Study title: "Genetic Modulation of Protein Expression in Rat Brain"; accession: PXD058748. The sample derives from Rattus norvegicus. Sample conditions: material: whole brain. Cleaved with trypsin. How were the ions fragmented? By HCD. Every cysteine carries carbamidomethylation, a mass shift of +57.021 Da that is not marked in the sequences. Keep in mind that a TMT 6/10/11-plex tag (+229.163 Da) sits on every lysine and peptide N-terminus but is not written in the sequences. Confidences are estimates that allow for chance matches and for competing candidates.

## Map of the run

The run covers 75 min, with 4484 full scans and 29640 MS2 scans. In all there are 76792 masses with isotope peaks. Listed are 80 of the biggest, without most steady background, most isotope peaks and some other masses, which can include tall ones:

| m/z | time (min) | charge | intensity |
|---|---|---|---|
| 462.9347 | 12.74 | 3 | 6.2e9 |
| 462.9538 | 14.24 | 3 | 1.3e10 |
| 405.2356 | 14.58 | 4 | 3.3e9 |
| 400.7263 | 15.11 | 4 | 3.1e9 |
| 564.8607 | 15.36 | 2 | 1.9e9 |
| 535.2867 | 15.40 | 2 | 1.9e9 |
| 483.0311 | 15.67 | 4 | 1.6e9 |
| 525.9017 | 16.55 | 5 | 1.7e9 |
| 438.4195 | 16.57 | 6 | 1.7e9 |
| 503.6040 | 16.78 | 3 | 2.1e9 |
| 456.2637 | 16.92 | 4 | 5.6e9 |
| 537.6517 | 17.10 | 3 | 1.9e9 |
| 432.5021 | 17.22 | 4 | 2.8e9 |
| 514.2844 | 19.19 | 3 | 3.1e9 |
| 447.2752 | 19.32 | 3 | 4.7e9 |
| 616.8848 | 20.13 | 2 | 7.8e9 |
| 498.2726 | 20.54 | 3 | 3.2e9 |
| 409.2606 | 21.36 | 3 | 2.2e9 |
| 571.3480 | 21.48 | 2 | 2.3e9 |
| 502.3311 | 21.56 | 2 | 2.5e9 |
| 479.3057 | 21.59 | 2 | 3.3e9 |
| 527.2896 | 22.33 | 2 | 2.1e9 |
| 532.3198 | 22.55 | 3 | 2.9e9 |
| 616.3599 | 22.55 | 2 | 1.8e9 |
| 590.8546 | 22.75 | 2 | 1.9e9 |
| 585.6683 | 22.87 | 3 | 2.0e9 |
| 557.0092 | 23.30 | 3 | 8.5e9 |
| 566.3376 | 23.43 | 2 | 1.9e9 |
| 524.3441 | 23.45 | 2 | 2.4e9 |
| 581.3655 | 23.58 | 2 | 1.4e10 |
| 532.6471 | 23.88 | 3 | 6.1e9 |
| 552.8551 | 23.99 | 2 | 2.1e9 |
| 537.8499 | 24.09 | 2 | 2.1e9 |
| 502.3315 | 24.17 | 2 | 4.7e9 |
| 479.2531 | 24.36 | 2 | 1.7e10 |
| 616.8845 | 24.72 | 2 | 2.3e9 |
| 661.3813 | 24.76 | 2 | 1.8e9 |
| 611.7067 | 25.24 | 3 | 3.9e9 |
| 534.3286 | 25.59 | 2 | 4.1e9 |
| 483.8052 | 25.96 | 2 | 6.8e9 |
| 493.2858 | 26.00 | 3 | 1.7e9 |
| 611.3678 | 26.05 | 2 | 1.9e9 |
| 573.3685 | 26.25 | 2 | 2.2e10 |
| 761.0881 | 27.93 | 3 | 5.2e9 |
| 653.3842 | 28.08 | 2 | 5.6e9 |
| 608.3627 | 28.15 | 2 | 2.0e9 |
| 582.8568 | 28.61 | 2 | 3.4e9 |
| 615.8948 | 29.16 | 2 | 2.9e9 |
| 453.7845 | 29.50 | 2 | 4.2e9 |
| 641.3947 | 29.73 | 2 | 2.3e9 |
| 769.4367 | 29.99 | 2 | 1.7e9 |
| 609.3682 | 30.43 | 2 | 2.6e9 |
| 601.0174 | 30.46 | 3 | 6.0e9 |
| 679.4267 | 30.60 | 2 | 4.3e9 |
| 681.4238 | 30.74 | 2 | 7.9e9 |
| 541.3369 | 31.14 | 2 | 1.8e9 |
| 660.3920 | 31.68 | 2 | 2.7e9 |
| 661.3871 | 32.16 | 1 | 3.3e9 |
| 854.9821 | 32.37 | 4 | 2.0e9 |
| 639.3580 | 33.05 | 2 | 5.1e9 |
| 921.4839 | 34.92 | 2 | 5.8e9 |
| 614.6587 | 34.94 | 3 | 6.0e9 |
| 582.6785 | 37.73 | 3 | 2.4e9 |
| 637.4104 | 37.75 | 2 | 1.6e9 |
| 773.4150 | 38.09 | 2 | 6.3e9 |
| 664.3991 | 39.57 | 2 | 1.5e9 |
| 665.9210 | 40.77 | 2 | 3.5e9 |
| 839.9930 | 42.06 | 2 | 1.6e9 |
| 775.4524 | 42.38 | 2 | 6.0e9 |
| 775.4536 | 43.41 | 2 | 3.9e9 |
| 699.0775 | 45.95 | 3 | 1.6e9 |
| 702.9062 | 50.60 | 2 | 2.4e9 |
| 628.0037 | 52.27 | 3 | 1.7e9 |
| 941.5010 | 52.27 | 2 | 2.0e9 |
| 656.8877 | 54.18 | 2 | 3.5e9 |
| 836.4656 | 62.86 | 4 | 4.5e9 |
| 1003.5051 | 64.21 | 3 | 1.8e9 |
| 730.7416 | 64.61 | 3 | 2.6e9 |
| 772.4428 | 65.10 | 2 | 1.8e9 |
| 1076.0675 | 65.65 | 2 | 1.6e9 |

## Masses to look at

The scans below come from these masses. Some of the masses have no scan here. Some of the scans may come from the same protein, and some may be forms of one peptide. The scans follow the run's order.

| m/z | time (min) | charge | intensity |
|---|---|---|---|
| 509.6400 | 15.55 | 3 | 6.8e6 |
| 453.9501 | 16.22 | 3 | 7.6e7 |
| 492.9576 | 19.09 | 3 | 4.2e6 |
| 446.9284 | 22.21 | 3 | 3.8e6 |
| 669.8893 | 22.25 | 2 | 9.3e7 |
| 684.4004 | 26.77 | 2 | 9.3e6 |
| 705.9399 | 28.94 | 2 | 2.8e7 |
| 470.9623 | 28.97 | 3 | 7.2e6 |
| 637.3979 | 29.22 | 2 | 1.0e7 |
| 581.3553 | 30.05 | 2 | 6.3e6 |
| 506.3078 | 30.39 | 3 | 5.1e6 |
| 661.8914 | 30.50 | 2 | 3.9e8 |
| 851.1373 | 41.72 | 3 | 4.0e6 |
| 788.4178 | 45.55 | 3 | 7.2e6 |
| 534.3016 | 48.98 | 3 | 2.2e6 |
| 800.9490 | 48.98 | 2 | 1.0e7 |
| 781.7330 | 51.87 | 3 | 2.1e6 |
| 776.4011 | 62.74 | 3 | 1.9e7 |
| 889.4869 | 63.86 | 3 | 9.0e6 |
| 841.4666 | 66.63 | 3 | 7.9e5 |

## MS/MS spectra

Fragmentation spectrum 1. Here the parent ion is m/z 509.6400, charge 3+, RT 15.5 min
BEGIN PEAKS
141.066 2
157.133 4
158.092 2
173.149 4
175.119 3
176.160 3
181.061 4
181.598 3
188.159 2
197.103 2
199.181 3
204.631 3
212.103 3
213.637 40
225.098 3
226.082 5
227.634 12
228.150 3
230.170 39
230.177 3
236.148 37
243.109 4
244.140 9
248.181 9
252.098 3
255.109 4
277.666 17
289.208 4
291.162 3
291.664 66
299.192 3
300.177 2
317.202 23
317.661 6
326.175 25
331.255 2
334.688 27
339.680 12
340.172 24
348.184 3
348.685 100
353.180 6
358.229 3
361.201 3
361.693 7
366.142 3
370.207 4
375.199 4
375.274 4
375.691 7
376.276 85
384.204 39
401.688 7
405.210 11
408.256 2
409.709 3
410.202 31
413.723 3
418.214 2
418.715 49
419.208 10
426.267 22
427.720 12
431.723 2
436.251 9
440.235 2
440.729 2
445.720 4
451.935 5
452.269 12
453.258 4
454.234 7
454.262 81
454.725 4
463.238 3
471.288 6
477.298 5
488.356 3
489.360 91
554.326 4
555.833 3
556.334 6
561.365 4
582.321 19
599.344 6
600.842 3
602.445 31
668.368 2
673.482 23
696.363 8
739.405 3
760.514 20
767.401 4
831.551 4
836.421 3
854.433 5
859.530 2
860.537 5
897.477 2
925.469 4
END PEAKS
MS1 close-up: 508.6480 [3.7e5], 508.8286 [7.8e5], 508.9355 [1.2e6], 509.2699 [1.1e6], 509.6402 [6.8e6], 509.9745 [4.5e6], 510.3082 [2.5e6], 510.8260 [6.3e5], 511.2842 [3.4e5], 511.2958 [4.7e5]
Annotated peaks:
376.276  y1
489.360  y2
602.445  y3
673.482  y4
760.514  y5
831.551  y6
317.202  b1
454.262  b2
227.634  b2++
582.321  b3
291.664  b3++
696.363  b4
348.685  b4++
767.401  b5
384.204  b5++
854.433  b6
427.720  b6++
925.469  b7
463.238  b7++
436.251  b2-H2O
339.680  b4-H2O++
340.172  b4-NH3++
375.199  b5-H2O++
375.691  b5-NH3++
836.421  b6-H2O
418.715  b6-H2O++
419.208  b6-NH3++
454.234  b7-H2O++
454.725  b7-NH3++
289.208  a1
426.267  a2
554.326  a3
668.368  a4
739.405  a5
897.477  a7
243.109  internal QN
230.170  intact tag
Likeliest peptide: SHQNASAIIK
Match confidence: confident
Protein: InaD-like protein (Patj, F1MAD2)

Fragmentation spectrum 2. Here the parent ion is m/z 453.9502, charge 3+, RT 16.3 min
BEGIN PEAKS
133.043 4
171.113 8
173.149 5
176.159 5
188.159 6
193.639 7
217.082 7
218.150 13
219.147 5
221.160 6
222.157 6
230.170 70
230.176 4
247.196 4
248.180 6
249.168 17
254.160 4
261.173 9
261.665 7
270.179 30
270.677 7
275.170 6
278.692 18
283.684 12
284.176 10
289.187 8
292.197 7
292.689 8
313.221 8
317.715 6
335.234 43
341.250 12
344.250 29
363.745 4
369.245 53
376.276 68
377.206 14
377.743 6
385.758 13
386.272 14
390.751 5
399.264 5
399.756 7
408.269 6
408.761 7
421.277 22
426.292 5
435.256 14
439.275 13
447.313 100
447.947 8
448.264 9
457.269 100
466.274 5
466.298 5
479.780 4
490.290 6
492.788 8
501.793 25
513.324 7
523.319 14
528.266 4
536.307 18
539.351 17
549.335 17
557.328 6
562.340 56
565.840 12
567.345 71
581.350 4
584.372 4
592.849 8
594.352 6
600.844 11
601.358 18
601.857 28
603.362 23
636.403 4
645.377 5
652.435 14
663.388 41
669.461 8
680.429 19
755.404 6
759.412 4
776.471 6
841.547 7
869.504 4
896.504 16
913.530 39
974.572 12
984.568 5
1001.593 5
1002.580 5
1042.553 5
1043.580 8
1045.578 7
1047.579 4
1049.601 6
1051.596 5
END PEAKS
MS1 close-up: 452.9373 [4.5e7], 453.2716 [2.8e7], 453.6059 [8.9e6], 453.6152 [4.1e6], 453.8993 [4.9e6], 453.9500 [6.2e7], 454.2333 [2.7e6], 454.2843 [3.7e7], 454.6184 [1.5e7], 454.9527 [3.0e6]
Annotated peaks:
376.276  y1
447.313  y2
562.340  y3
663.388  y4
776.471  y5
974.572  y7
386.272  b1
193.639  b1++
584.372  b3
292.689  b3++
399.756  b5++
913.530  b6
457.269  b6++
984.568  b7
492.788  b7++
645.377  y4-H2O
466.298  b2-NH3
567.345  b3-NH3
283.684  b3-H2O++
284.176  b3-NH3++
680.429  b4-NH3
390.751  b5-H2O++
896.504  b6-NH3
448.264  b6-H2O++
447.947  p-H2O+++
217.082  internal TD
528.266  internal PTLTD
230.170  intact tag
Likeliest peptide: RPTLTDAK
Match confidence: confident
Protein: Diacylglycerol kinase beta (Dgkb, P49621)

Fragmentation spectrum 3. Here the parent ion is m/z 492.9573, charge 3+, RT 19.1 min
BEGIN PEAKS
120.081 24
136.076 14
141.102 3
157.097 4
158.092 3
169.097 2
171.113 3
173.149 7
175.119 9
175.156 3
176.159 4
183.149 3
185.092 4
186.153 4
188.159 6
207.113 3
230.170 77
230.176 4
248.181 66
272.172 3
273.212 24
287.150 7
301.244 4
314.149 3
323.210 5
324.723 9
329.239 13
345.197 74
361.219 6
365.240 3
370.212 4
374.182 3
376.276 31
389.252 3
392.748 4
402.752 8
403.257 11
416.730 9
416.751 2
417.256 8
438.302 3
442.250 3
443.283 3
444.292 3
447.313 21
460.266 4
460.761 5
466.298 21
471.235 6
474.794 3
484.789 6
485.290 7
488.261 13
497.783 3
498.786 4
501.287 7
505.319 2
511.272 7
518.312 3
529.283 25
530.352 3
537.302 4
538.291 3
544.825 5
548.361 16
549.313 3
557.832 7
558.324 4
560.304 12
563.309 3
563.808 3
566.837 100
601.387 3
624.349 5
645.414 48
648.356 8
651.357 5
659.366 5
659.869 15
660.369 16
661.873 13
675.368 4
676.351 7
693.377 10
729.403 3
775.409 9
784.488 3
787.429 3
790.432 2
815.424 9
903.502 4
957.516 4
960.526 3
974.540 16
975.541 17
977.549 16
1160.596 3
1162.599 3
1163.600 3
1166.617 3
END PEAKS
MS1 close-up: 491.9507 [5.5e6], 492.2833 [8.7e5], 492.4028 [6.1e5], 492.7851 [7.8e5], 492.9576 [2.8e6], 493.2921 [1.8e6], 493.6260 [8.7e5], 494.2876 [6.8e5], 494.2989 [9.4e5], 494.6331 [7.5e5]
Annotated peaks:
376.276  y1
447.313  y2
548.361  y3
645.414  y4
323.210  y4++
474.794  y6++
518.312  y7++
566.837  y8++
345.197  b1
442.250  b2
529.283  b3
676.351  b4
416.730  b5++
530.352  y3-H2O
784.488  y5-NH3
392.748  y5-NH3++
557.832  y8-H2O++
558.324  y8-NH3++
511.272  b3-H2O
815.424  b5-NH3
501.287  a3
648.356  a4
157.097  internal PS-CO
185.092  internal PS
488.261  internal PSFR
120.081  immonium F
230.170  intact tag
Likeliest peptide: DPSFRPTAK
Match confidence: confident
Protein: a variant or close relative of Serine/threonine-protein kinase 24 (Stk24, B0LT89)

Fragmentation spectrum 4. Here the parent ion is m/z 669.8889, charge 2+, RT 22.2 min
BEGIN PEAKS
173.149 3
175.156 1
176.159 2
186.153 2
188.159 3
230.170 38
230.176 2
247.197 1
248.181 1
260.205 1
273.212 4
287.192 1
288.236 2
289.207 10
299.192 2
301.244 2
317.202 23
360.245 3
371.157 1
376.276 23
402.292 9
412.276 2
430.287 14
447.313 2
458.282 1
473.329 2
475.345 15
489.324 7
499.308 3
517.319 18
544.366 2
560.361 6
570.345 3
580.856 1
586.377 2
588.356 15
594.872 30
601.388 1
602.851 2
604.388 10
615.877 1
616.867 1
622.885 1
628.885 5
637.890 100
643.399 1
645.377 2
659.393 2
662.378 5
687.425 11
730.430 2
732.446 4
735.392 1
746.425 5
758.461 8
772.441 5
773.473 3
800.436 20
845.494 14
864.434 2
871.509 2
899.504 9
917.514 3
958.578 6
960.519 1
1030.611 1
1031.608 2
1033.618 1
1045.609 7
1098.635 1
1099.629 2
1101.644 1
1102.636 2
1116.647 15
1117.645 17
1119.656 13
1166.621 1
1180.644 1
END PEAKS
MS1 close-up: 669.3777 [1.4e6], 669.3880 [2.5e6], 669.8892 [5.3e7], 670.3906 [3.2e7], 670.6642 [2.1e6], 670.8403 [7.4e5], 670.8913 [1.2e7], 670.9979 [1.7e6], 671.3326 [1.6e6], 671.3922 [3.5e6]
Annotated peaks:
376.276  y1
475.345  y2
604.388  y3
317.202  b1
430.287  b2
517.319  b3
588.356  b4
735.392  b5
864.434  b6
586.377  y3-H2O
687.425  y4-CH4SO
758.461  y5-CH4SO
845.494  y6-CH4SO
958.578  y7-CH4SO
412.276  b2-H2O
499.308  b3-H2O
570.345  b4-H2O
800.436  b6-CH4SO
899.504  b7-CH4SO
289.207  a1
402.292  a2
489.324  a3
560.361  a4
637.890  p-CH4SO++
230.170  intact tag
Likeliest peptide: SLSAM[Oxidation]EVK
Match confidence: confident
Protein: Alanine--tRNA ligase, cytoplasmic (Aars1, P50475)

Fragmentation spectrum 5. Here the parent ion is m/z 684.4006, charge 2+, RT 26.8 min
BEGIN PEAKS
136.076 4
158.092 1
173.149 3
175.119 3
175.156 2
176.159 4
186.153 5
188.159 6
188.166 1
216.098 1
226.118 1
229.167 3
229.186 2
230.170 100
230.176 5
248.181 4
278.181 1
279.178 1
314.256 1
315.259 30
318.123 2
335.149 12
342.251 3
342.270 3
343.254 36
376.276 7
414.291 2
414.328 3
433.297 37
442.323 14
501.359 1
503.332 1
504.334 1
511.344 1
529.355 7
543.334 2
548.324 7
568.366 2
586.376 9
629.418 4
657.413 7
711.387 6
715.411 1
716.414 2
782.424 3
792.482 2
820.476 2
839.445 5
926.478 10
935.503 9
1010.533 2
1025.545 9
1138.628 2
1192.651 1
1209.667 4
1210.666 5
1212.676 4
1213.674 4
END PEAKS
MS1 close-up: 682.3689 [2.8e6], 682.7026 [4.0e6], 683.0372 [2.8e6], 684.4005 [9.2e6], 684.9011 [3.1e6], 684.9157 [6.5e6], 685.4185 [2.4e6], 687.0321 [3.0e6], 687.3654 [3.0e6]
Annotated peaks:
376.276  y1
433.297  y2
548.324  y3
711.387  y4
782.424  y5
839.445  y6
926.478  y7
1025.545  y8
343.254  b1
442.323  b2
529.355  b3
586.376  b4
657.413  b5
820.476  b6
935.503  b7
511.344  b3-H2O
568.366  b4-H2O
315.259  a1
414.328  a2
501.359  a3
629.418  a5
792.482  a6
216.098  internal SGA
136.076  immonium Y
230.170  intact tag
Likeliest peptide: IVSGAYDGK
Match confidence: confident
Protein: Beta-transducin repeat containing E3 ubiquitin protein ligase (Btrc, A0A8I6G2R1)

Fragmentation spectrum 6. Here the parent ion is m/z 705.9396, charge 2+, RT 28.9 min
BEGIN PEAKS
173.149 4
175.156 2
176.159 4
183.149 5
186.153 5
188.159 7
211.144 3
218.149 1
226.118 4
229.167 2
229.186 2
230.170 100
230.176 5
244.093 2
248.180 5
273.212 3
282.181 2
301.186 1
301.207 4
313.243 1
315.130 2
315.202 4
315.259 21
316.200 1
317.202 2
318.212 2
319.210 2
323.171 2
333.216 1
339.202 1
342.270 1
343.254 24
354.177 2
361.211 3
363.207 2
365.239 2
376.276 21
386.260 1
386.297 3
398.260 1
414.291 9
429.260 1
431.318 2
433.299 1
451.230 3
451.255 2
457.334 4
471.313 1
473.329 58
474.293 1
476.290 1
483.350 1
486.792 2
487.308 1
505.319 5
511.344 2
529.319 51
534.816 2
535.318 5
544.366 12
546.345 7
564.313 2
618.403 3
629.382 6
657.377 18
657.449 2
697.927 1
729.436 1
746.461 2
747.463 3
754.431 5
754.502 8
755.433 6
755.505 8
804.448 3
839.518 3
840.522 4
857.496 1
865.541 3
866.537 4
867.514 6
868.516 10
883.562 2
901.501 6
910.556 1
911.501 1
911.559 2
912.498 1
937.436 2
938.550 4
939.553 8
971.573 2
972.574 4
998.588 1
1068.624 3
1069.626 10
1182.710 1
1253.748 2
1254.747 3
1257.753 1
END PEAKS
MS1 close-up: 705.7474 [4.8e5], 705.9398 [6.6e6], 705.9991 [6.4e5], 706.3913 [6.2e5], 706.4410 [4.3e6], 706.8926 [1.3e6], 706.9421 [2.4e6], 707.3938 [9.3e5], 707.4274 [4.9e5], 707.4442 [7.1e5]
Annotated peaks:
376.276  y1
473.329  y2
544.366  y3
657.449  y4
754.502  y5
1068.624  y8
534.816  y8++
343.254  b1
414.291  b2
529.319  b3
657.377  b4
754.431  b5
867.514  b6
938.550  b7
865.541  y6-NH3
315.259  a1
386.297  a2
629.382  a4
839.518  a6
910.556  a7
183.149  internal PL-CO
211.144  internal PL
226.118  internal QP
244.093  internal DQ
282.181  internal PLA
315.130  internal ADQ
339.202  internal QPL
230.170  intact tag
Likeliest peptide: LADQPLAPK
Match confidence: confident
Protein: Ubiquitin-like 7 (Ubl7, A0A8I5ZWS3)

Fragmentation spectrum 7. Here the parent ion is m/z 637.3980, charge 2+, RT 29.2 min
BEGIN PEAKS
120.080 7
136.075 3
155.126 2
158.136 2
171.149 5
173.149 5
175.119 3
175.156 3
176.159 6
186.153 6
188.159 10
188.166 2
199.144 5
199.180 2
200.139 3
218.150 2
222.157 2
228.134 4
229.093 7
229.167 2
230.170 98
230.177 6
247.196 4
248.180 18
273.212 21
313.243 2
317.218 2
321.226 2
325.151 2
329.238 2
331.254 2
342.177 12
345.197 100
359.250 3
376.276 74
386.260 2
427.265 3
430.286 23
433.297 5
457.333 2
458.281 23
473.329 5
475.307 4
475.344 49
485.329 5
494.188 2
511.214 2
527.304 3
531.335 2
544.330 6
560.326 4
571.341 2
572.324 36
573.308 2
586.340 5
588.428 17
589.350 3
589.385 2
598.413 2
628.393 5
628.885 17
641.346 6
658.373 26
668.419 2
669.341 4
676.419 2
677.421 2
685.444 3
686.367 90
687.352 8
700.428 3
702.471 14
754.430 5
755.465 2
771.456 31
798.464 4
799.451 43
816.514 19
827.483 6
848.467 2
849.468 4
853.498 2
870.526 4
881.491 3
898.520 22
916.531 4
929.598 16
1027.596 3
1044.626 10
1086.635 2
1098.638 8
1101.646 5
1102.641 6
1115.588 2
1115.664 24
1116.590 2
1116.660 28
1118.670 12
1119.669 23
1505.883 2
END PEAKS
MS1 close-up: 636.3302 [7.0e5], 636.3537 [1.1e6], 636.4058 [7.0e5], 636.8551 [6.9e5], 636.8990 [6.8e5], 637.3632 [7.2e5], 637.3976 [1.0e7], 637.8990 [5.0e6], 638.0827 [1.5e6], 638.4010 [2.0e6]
Annotated peaks:
376.276  y1
475.344  y2
588.428  y3
702.471  y4
816.514  y5
929.598  y6
345.197  b1
458.281  b2
572.324  b3
686.367  b4
799.451  b5
898.520  b6
359.250  y1-NH3
457.333  y2-H2O
685.444  y4-NH3
669.341  b4-NH3
881.491  b6-NH3
430.286  a2
544.330  a3
658.373  a4
771.456  a5
870.526  a6
628.393  p-H2O++
628.885  p-NH3++
200.139  internal LN-CO
228.134  internal LN
229.093  internal NN
342.177  internal LNN
230.170  intact tag
Likeliest peptide: DLNNIVK
Match confidence: likely
Other candidates: DINNIVK - unlikely
Protein: Mitogen-activated protein kinase 14 (Mapk14, P70618)

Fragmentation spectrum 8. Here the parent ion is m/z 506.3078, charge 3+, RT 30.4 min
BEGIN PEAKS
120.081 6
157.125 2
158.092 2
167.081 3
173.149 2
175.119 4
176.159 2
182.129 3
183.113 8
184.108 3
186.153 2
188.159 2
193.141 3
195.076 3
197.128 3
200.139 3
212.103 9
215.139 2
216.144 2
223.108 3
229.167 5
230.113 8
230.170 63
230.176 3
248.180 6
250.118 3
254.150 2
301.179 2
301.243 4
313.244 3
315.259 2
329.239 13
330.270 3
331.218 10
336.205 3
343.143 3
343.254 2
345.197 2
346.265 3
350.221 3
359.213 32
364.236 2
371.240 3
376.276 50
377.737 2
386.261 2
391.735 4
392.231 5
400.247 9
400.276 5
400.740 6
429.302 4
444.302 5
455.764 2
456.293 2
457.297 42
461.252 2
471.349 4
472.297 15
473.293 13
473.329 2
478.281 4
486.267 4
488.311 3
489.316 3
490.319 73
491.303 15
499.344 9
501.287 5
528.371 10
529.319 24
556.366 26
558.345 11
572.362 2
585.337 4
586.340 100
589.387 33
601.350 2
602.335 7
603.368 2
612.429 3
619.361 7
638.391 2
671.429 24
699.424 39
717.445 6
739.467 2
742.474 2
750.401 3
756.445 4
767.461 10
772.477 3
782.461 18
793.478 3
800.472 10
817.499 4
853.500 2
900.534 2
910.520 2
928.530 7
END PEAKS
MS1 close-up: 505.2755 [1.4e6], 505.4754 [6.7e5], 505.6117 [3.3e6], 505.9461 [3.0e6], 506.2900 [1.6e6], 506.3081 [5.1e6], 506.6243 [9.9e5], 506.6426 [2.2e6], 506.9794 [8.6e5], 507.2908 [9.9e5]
Annotated peaks:
376.276  y1
490.319  y2
589.387  y3
717.445  y4
359.213  b1
472.297  b2
529.319  b3
586.340  b4
699.424  b5
800.472  b6
928.530  b7
473.293  y2-NH3
572.362  y3-NH3
782.461  b6-H2O
910.520  b7-H2O
331.218  a1
444.302  a2
558.345  a4
671.429  a5
772.477  a6
900.534  a7
197.128  internal LT-H2O
212.103  internal TQ-H2O
215.139  internal LT
230.113  internal TQ
230.170  intact tag
Likeliest peptide: EIGGLTQVNK
Match confidence: confident
Protein: AT-rich interaction domain 1A (Arid1a, D4A3E3)

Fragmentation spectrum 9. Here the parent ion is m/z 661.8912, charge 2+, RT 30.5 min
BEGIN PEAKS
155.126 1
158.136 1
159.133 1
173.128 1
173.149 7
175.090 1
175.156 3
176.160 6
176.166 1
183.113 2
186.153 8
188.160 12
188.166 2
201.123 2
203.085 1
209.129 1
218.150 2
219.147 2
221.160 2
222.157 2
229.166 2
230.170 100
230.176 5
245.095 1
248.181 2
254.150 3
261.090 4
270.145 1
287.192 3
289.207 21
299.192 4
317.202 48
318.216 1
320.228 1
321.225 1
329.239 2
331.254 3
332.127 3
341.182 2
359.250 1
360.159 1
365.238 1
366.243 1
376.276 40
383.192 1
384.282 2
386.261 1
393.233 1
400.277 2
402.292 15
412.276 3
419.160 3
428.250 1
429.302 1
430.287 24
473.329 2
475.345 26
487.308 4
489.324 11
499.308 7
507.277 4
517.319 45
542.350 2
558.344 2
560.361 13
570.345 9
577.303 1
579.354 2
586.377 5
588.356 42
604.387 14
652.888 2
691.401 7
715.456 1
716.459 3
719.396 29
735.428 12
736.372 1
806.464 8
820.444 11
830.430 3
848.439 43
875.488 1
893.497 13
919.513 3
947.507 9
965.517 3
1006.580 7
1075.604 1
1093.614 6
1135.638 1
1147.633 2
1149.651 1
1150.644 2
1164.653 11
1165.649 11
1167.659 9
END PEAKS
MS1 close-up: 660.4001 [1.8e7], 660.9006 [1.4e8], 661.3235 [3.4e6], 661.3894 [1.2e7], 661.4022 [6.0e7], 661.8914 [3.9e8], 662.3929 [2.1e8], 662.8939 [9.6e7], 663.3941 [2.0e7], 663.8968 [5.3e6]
Against scan 4, the neutral mass is about 16.00 Da lighter. Recurring here: that scan's b1, b2, b3, b4, y1, y2 and y3. Moved by the same mass: scan 4's b5 to 719.396, b6 to 848.439.
Annotated peaks:
376.276  y1
475.345  y2
604.387  y3
735.428  y4
806.464  y5
893.497  y6
1006.580  y7
317.202  b1
430.287  b2
517.319  b3
588.356  b4
719.396  b5
848.439  b6
947.507  b7
359.250  y1-NH3
586.377  y3-H2O
875.488  y6-H2O
412.276  b2-H2O
499.308  b3-H2O
570.345  b4-H2O
830.430  b6-H2O
289.207  a1
402.292  a2
489.324  a3
560.361  a4
691.401  a5
820.444  a6
919.513  a7
652.888  p-H2O++
173.128  internal LS-CO
175.090  internal AM-CO
183.113  internal LS-H2O
201.123  internal LS
203.085  internal AM
261.090  internal ME
332.127  internal AME
360.159  internal MEV
419.160  internal SAME
230.170  intact tag
Likeliest peptide: SLSAMEVK
Match confidence: confident
Protein: Alanine--tRNA ligase, cytoplasmic (Aars1, P50475)

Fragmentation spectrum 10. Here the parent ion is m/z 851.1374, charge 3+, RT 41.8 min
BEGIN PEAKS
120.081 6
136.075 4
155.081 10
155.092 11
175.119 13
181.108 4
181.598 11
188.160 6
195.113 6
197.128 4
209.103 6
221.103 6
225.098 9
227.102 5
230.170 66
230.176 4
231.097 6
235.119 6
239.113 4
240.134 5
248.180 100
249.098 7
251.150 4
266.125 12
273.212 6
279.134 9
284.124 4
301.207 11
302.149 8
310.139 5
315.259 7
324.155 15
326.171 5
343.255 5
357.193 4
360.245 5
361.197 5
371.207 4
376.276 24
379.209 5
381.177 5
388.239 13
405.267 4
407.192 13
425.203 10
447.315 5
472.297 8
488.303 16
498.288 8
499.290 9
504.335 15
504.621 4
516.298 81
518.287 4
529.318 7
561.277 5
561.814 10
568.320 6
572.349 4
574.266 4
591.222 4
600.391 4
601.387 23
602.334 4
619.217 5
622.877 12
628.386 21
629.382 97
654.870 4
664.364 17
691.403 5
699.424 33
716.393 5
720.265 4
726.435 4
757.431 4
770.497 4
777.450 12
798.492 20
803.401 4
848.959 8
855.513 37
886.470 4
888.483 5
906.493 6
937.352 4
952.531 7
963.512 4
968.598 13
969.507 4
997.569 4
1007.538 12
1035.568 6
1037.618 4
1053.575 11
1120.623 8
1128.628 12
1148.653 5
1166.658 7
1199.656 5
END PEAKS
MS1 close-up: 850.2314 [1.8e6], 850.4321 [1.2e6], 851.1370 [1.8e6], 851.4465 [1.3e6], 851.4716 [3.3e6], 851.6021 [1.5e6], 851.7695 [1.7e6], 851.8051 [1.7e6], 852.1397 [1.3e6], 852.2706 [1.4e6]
Annotated peaks:
376.276  y1
447.315  y2
504.335  y3
664.364  y4
777.450  y5
906.493  y6
1007.538  y7
1120.623  y8
301.207  b1
388.239  b2
516.298  b3
629.382  b4
726.435  b5
952.531  b7
1053.575  b8
1166.658  b9
716.393  b11++
888.483  y6-H2O
498.288  b3-H2O
1035.568  b8-H2O
1148.653  b9-H2O
273.212  a1
360.245  a2
488.303  a3
601.387  a4
324.155  internal PPE
379.209  internal LHQ
425.203  internal PPET
230.170  intact tag
Likeliest peptide: ASQLPPETLHQITELCGAK
Match confidence: confident
Protein: Similar to RalBP1 associated Eps domain containing protein 2 (RalBP1-interacting protein 2) (Predicted) (Reps2, A6K2P2)

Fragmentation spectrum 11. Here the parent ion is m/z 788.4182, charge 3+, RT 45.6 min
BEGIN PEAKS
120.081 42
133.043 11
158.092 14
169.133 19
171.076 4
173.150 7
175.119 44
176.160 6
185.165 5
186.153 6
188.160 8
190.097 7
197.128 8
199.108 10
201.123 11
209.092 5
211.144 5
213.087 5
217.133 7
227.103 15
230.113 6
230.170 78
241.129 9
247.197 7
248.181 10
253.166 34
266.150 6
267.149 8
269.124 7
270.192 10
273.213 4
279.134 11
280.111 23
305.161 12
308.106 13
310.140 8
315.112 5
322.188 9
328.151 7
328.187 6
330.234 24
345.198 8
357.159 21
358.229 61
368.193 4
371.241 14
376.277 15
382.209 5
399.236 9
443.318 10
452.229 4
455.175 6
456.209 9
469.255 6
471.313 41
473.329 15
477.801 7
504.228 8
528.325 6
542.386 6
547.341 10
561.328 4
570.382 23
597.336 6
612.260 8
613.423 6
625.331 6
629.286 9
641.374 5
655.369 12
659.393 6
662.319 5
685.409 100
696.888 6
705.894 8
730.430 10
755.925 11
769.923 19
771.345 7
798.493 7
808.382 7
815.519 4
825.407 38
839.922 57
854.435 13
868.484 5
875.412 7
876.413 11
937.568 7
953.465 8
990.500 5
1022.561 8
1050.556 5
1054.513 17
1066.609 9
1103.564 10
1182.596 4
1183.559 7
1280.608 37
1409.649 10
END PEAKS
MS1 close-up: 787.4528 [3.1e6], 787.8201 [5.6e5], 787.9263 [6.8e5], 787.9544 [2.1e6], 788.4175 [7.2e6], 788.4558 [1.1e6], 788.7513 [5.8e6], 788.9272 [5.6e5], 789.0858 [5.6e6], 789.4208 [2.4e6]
Annotated peaks:
175.119  y1
322.188  y2
469.255  y3
629.286  y4
825.407  y6
953.465  y7
1054.513  y8
1183.559  y9
1280.608  y10
1409.649  y11
839.922  y13++
358.229  b1
471.313  b2
570.382  b3
685.409  b4
798.493  b5
477.801  b6++
655.369  b9++
705.894  b10++
769.923  b11++
158.092  y1-NH3
305.161  y2-NH3
452.229  y3-NH3
612.260  y4-NH3
808.382  y6-NH3
937.568  b6-NH3
1066.609  b7-NH3
696.888  b10-H2O++
330.234  a1
443.318  a2
542.386  a3
169.133  internal PV-CO
197.128  internal PV
199.108  internal EP-CO
209.092  internal EP-H2O
227.103  internal EP
230.113  internal TQ
270.192  internal IR
280.111  internal CF-CO
308.106  internal CF
310.140  internal PET-H2O
328.151  internal PET
328.187  internal LVD
357.159  internal PVC
399.236  internal IRE
455.175  internal CFF
456.209  internal PETQ
504.228  internal PVCF
120.081  immonium F
133.043  immonium C(cam)
230.170  intact tag
Likeliest peptide: QLVDIREPETQPVCFFR
Match confidence: confident
Protein: Intercellular adhesion molecule 5 (Icam5, D4A435)

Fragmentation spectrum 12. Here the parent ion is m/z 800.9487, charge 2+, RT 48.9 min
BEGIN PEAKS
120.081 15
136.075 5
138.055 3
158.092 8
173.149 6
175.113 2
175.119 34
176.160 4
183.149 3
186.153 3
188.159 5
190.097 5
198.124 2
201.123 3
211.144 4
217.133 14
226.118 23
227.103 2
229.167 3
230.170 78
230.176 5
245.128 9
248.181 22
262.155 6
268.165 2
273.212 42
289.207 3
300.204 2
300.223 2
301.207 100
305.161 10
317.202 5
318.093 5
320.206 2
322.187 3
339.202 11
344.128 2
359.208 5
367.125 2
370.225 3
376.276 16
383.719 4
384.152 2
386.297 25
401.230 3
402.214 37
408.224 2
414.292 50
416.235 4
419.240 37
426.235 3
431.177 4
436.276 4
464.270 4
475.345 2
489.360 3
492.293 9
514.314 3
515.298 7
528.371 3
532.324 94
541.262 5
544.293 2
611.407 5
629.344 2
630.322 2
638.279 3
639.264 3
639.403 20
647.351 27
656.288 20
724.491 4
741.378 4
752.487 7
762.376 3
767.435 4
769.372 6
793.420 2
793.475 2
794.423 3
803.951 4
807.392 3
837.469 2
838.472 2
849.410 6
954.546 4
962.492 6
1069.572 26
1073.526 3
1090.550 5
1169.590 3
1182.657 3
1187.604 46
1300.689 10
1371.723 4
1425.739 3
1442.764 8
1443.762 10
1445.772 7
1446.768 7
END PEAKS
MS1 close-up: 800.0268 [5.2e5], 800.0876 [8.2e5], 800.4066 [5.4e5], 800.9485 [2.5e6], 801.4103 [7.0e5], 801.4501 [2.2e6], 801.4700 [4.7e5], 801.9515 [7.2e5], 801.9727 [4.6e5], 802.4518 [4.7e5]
Annotated peaks:
175.119  y1
322.187  y2
419.240  y3
532.324  y4
647.351  y5
762.376  y6
849.410  y7
962.492  y8
1090.550  y9
1187.604  y10
1300.689  y11
301.207  b1
414.292  b2
639.403  b4
752.487  b5
954.546  b7
1069.572  b8
1182.657  b9
158.092  y1-NH3
305.161  y2-NH3
401.230  y3-H2O
402.214  y3-NH3
514.314  y4-H2O
515.298  y4-NH3
629.344  y5-H2O
630.322  y5-NH3
1073.526  y9-NH3
1169.590  y10-H2O
273.212  a1
386.297  a2
611.407  a4
724.491  a5
183.149  internal LP-CO
198.124  internal PQ-CO
201.123  internal LS
211.144  internal LP
217.133  internal PF-CO
226.118  internal PQ
245.128  internal PF
318.093  internal SDD
339.202  internal LPQ
426.235  internal PQLS
431.177  internal LSDD
541.262  internal PQLSD
656.288  internal PQLSDD
120.081  immonium F
230.170  intact tag
Likeliest peptide: ALPQLSDDIPFR
Match confidence: confident
Protein: Endoplasmic reticulum lectin (Erlec1, A6JQD3)

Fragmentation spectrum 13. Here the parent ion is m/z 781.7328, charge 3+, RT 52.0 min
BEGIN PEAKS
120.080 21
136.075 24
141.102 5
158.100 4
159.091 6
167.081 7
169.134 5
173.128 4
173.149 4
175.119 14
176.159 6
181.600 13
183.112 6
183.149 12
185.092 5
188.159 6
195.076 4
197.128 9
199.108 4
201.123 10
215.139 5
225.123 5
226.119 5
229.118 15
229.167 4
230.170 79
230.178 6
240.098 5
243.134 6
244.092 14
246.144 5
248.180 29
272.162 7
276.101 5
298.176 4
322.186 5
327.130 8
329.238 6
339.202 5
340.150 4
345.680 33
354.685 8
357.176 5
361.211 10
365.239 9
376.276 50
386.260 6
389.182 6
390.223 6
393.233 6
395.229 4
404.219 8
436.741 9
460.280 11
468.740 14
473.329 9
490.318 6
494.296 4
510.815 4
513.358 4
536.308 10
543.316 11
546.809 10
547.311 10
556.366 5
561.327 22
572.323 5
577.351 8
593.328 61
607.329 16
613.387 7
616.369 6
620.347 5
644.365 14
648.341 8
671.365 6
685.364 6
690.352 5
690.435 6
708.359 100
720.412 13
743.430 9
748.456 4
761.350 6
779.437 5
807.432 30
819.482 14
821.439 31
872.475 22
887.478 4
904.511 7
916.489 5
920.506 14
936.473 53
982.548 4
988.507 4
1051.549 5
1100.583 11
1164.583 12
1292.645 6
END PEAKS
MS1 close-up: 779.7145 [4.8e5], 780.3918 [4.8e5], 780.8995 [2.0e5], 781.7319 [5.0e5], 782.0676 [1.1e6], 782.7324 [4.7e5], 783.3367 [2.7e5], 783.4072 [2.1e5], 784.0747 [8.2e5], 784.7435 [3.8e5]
Annotated peaks:
376.276  y1
536.308  y2
593.328  y3
354.685  y4++
821.439  y5
920.506  y6
1051.549  y7
361.211  b1
460.280  b2
561.327  b3
708.359  b4
807.432  b5
936.473  b6
1164.583  b8
1292.645  b9
345.680  y4-H2O++
543.316  b3-H2O
644.365  b4-CH4SO
690.352  b4-H2O
743.430  b5-CH4SO
872.475  b6-CH4SO
1100.583  b8-CH4SO
779.437  a5
357.176  internal IDQ
230.170  intact tag
Likeliest peptide: MVTM[Oxidation]VEIDQMVIDGCK
Match confidence: confident
Protein: Spermine synthase (Sms, Q3MIE9)

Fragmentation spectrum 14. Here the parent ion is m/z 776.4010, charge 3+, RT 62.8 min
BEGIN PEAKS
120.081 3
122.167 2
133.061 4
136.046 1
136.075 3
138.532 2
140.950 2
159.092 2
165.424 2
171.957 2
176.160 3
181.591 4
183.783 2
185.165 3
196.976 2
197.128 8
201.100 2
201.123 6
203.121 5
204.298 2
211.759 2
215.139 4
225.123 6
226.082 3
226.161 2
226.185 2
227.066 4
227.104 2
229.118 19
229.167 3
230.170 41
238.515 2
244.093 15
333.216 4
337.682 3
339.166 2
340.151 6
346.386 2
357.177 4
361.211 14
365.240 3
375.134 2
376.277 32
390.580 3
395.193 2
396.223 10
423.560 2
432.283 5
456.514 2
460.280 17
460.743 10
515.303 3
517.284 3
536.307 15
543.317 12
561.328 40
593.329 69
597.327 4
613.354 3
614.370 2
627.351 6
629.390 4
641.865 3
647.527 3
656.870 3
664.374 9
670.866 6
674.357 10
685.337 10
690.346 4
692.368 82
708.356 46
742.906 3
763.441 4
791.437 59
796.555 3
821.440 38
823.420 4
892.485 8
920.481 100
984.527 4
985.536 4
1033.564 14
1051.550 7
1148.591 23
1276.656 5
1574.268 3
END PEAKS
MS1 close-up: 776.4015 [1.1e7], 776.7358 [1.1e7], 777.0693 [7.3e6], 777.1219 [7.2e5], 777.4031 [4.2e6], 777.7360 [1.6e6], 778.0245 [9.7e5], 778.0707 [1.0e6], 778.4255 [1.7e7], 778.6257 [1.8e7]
Relative to scan 13, the neutral mass is about 16.00 Da lighter. The peaks in common include that scan's b1, b2, b3, y1, y2, y3, y5 and y7. Shifted by that mass: scan 13's b4 to 692.368, b5 to 791.437, b6 to 920.481, b8 to 1148.591, b9 to 1276.656.
Annotated peaks:
376.277  y1
536.307  y2
593.329  y3
708.356  y4
821.440  y5
1051.550  y7
361.211  b1
460.280  b2
561.328  b3
692.368  b4
791.437  b5
920.481  b6
1033.564  b7
1148.591  b8
1276.656  b9
690.346  y4-H2O
543.317  b3-H2O
674.357  b4-H2O
333.216  a1
432.283  a2
664.374  a4
763.441  a5
892.485  a6
201.123  internal VT
229.118  internal VE
244.093  internal DQ
357.177  internal IDQ
375.134  internal DQM
230.170  intact tag
Likeliest peptide: MVTMVEIDQMVIDGCK
Match confidence: confident
Protein: Spermine synthase (Sms, Q3MIE9)

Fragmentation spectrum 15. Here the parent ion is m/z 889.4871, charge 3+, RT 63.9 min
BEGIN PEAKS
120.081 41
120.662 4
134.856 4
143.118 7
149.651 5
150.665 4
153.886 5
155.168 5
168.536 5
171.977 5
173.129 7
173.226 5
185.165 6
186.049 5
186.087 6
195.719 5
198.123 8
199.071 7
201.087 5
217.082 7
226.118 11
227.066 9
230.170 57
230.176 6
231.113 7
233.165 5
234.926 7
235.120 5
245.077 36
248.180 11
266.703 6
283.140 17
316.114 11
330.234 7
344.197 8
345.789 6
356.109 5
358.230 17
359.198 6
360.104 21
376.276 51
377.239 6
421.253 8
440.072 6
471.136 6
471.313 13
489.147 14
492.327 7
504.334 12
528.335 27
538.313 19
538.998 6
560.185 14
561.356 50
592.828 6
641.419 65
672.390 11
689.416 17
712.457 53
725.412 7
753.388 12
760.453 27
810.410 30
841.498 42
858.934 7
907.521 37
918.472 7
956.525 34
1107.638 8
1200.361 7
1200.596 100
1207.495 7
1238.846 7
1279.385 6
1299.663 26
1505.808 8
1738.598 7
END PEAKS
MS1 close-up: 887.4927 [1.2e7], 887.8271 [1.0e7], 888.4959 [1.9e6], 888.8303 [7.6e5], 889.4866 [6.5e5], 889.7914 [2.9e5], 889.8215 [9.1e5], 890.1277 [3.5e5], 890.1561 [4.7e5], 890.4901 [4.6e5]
Annotated peaks:
376.276  y1
504.334  y2
561.356  y3
689.416  y4
760.453  y5
907.521  y6
1107.638  y8
358.230  b1
471.313  b2
528.335  b3
641.419  b4
712.457  b5
841.498  b6
956.525  b7
1200.596  b9
1299.663  b10
672.390  y4-NH3
725.412  y11-NH3++
330.234  a1
186.087  internal QG
201.087  internal AE
217.082  internal ED-CO
227.066  internal ED-H2O
245.077  internal ED
316.114  internal AED
360.104  internal DED
489.147  internal EDED
120.081  immonium F
230.170  intact tag
Likeliest peptide: QLGLAEDEDVLFTVFAQGQK
Match confidence: confident
Protein: Plexin-A1 (Plxna1, A0A8I6AGW9)

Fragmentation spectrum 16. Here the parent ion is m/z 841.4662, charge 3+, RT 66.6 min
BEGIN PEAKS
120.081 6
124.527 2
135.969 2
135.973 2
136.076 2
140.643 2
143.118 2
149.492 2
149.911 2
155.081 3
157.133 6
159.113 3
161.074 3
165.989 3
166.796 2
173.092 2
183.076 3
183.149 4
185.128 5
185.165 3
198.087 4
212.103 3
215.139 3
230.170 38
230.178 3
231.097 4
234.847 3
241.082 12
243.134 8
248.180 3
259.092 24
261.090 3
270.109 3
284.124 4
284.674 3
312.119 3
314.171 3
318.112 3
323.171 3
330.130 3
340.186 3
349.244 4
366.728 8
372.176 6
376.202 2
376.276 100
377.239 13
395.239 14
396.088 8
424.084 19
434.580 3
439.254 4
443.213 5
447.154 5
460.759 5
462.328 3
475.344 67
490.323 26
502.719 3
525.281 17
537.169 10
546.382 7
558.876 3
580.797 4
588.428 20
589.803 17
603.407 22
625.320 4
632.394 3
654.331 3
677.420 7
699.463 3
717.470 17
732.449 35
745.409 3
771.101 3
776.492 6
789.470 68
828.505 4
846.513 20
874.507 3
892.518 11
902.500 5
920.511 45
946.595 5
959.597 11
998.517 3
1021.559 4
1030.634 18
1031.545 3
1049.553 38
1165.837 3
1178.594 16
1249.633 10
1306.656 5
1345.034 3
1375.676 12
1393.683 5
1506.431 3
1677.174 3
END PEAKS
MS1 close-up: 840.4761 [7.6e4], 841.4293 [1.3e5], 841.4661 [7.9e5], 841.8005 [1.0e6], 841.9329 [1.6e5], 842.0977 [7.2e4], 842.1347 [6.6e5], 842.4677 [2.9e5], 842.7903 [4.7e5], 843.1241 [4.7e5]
Annotated peaks:
376.276  y1
475.344  y2
588.428  y3
717.470  y4
846.513  y5
959.597  y6
1030.634  y7
377.239  b1
490.323  b2
603.407  b3
732.449  b4
789.470  b5
920.511  b6
1049.553  b7
1178.594  b8
1249.633  b9
1306.656  b10
1393.683  b11
699.463  y4-H2O
828.505  y5-H2O
902.500  b6-H2O
1031.545  b7-H2O
1375.676  b11-H2O
349.244  a1
462.328  a2
892.518  a6
1021.559  a7
157.133  internal AL-CO
185.128  internal AL
215.139  internal LE-CO
231.097  internal EE-CO
241.082  internal EE-H2O
243.134  internal LE
259.092  internal EE
261.090  internal ME
312.119  internal EEA-H2O
314.171  internal ALE
318.112  internal EGM
330.130  internal EEA
372.176  internal LEE
443.213  internal ALEE
447.154  internal EGME
120.081  immonium F
230.170  intact tag
Likeliest peptide: FILEGMEEAGSVALEELVK
Match confidence: confident
Protein: Beta-Ala-His dipeptidase (Cndp1, Q66HG3)

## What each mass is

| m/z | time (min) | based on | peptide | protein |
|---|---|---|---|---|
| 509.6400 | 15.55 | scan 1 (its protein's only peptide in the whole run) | SHQNASAIIK | Patj (rests on one peptide) |
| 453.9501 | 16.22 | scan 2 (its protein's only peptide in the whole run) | RPTLTDAK | Dgkb (rests on one peptide) |
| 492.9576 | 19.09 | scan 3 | DPSFRPTAK | a variant or close relative of Stk24 |
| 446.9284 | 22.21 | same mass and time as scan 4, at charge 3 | SLSAM[Oxidation]EVK | Aars1 |
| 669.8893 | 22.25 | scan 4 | SLSAM[Oxidation]EVK | Aars1 |
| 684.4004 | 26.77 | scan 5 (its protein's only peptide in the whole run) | IVSGAYDGK | Btrc (rests on one peptide) |
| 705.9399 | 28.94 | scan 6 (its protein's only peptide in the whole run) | LADQPLAPK | Ubl7 (rests on one peptide) |
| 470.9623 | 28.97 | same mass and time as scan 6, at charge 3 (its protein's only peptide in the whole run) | LADQPLAPK | Ubl7 (rests on one peptide) |
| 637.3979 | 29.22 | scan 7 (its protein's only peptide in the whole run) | DLNNIVK (I or L uncertain) | Mapk14 (rests on one peptide) |
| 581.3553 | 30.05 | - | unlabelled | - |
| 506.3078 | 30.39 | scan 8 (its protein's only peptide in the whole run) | EIGGLTQVNK | Arid1a (rests on one peptide) |
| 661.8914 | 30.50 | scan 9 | SLSAMEVK | Aars1 |
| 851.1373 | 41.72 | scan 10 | ASQLPPETLHQITELCGAK | Reps2 |
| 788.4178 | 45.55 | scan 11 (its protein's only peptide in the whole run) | QLVDIREPETQPVCFFR | Icam5 (rests on one peptide) |
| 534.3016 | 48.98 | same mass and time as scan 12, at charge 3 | ALPQLSDDIPFR | Erlec1 |
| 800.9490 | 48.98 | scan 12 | ALPQLSDDIPFR | Erlec1 |
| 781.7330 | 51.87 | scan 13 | MVTM[Oxidation]VEIDQMVIDGCK | Sms |
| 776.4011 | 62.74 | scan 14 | MVTMVEIDQMVIDGCK | Sms |
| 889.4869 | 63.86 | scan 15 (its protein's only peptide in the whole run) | QLGLAEDEDVLFTVFAQGQK | Plxna1 (rests on one peptide) |
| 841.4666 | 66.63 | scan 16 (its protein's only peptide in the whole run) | FILEGMEEAGSVALEELVK | Cndp1 (rests on one peptide) |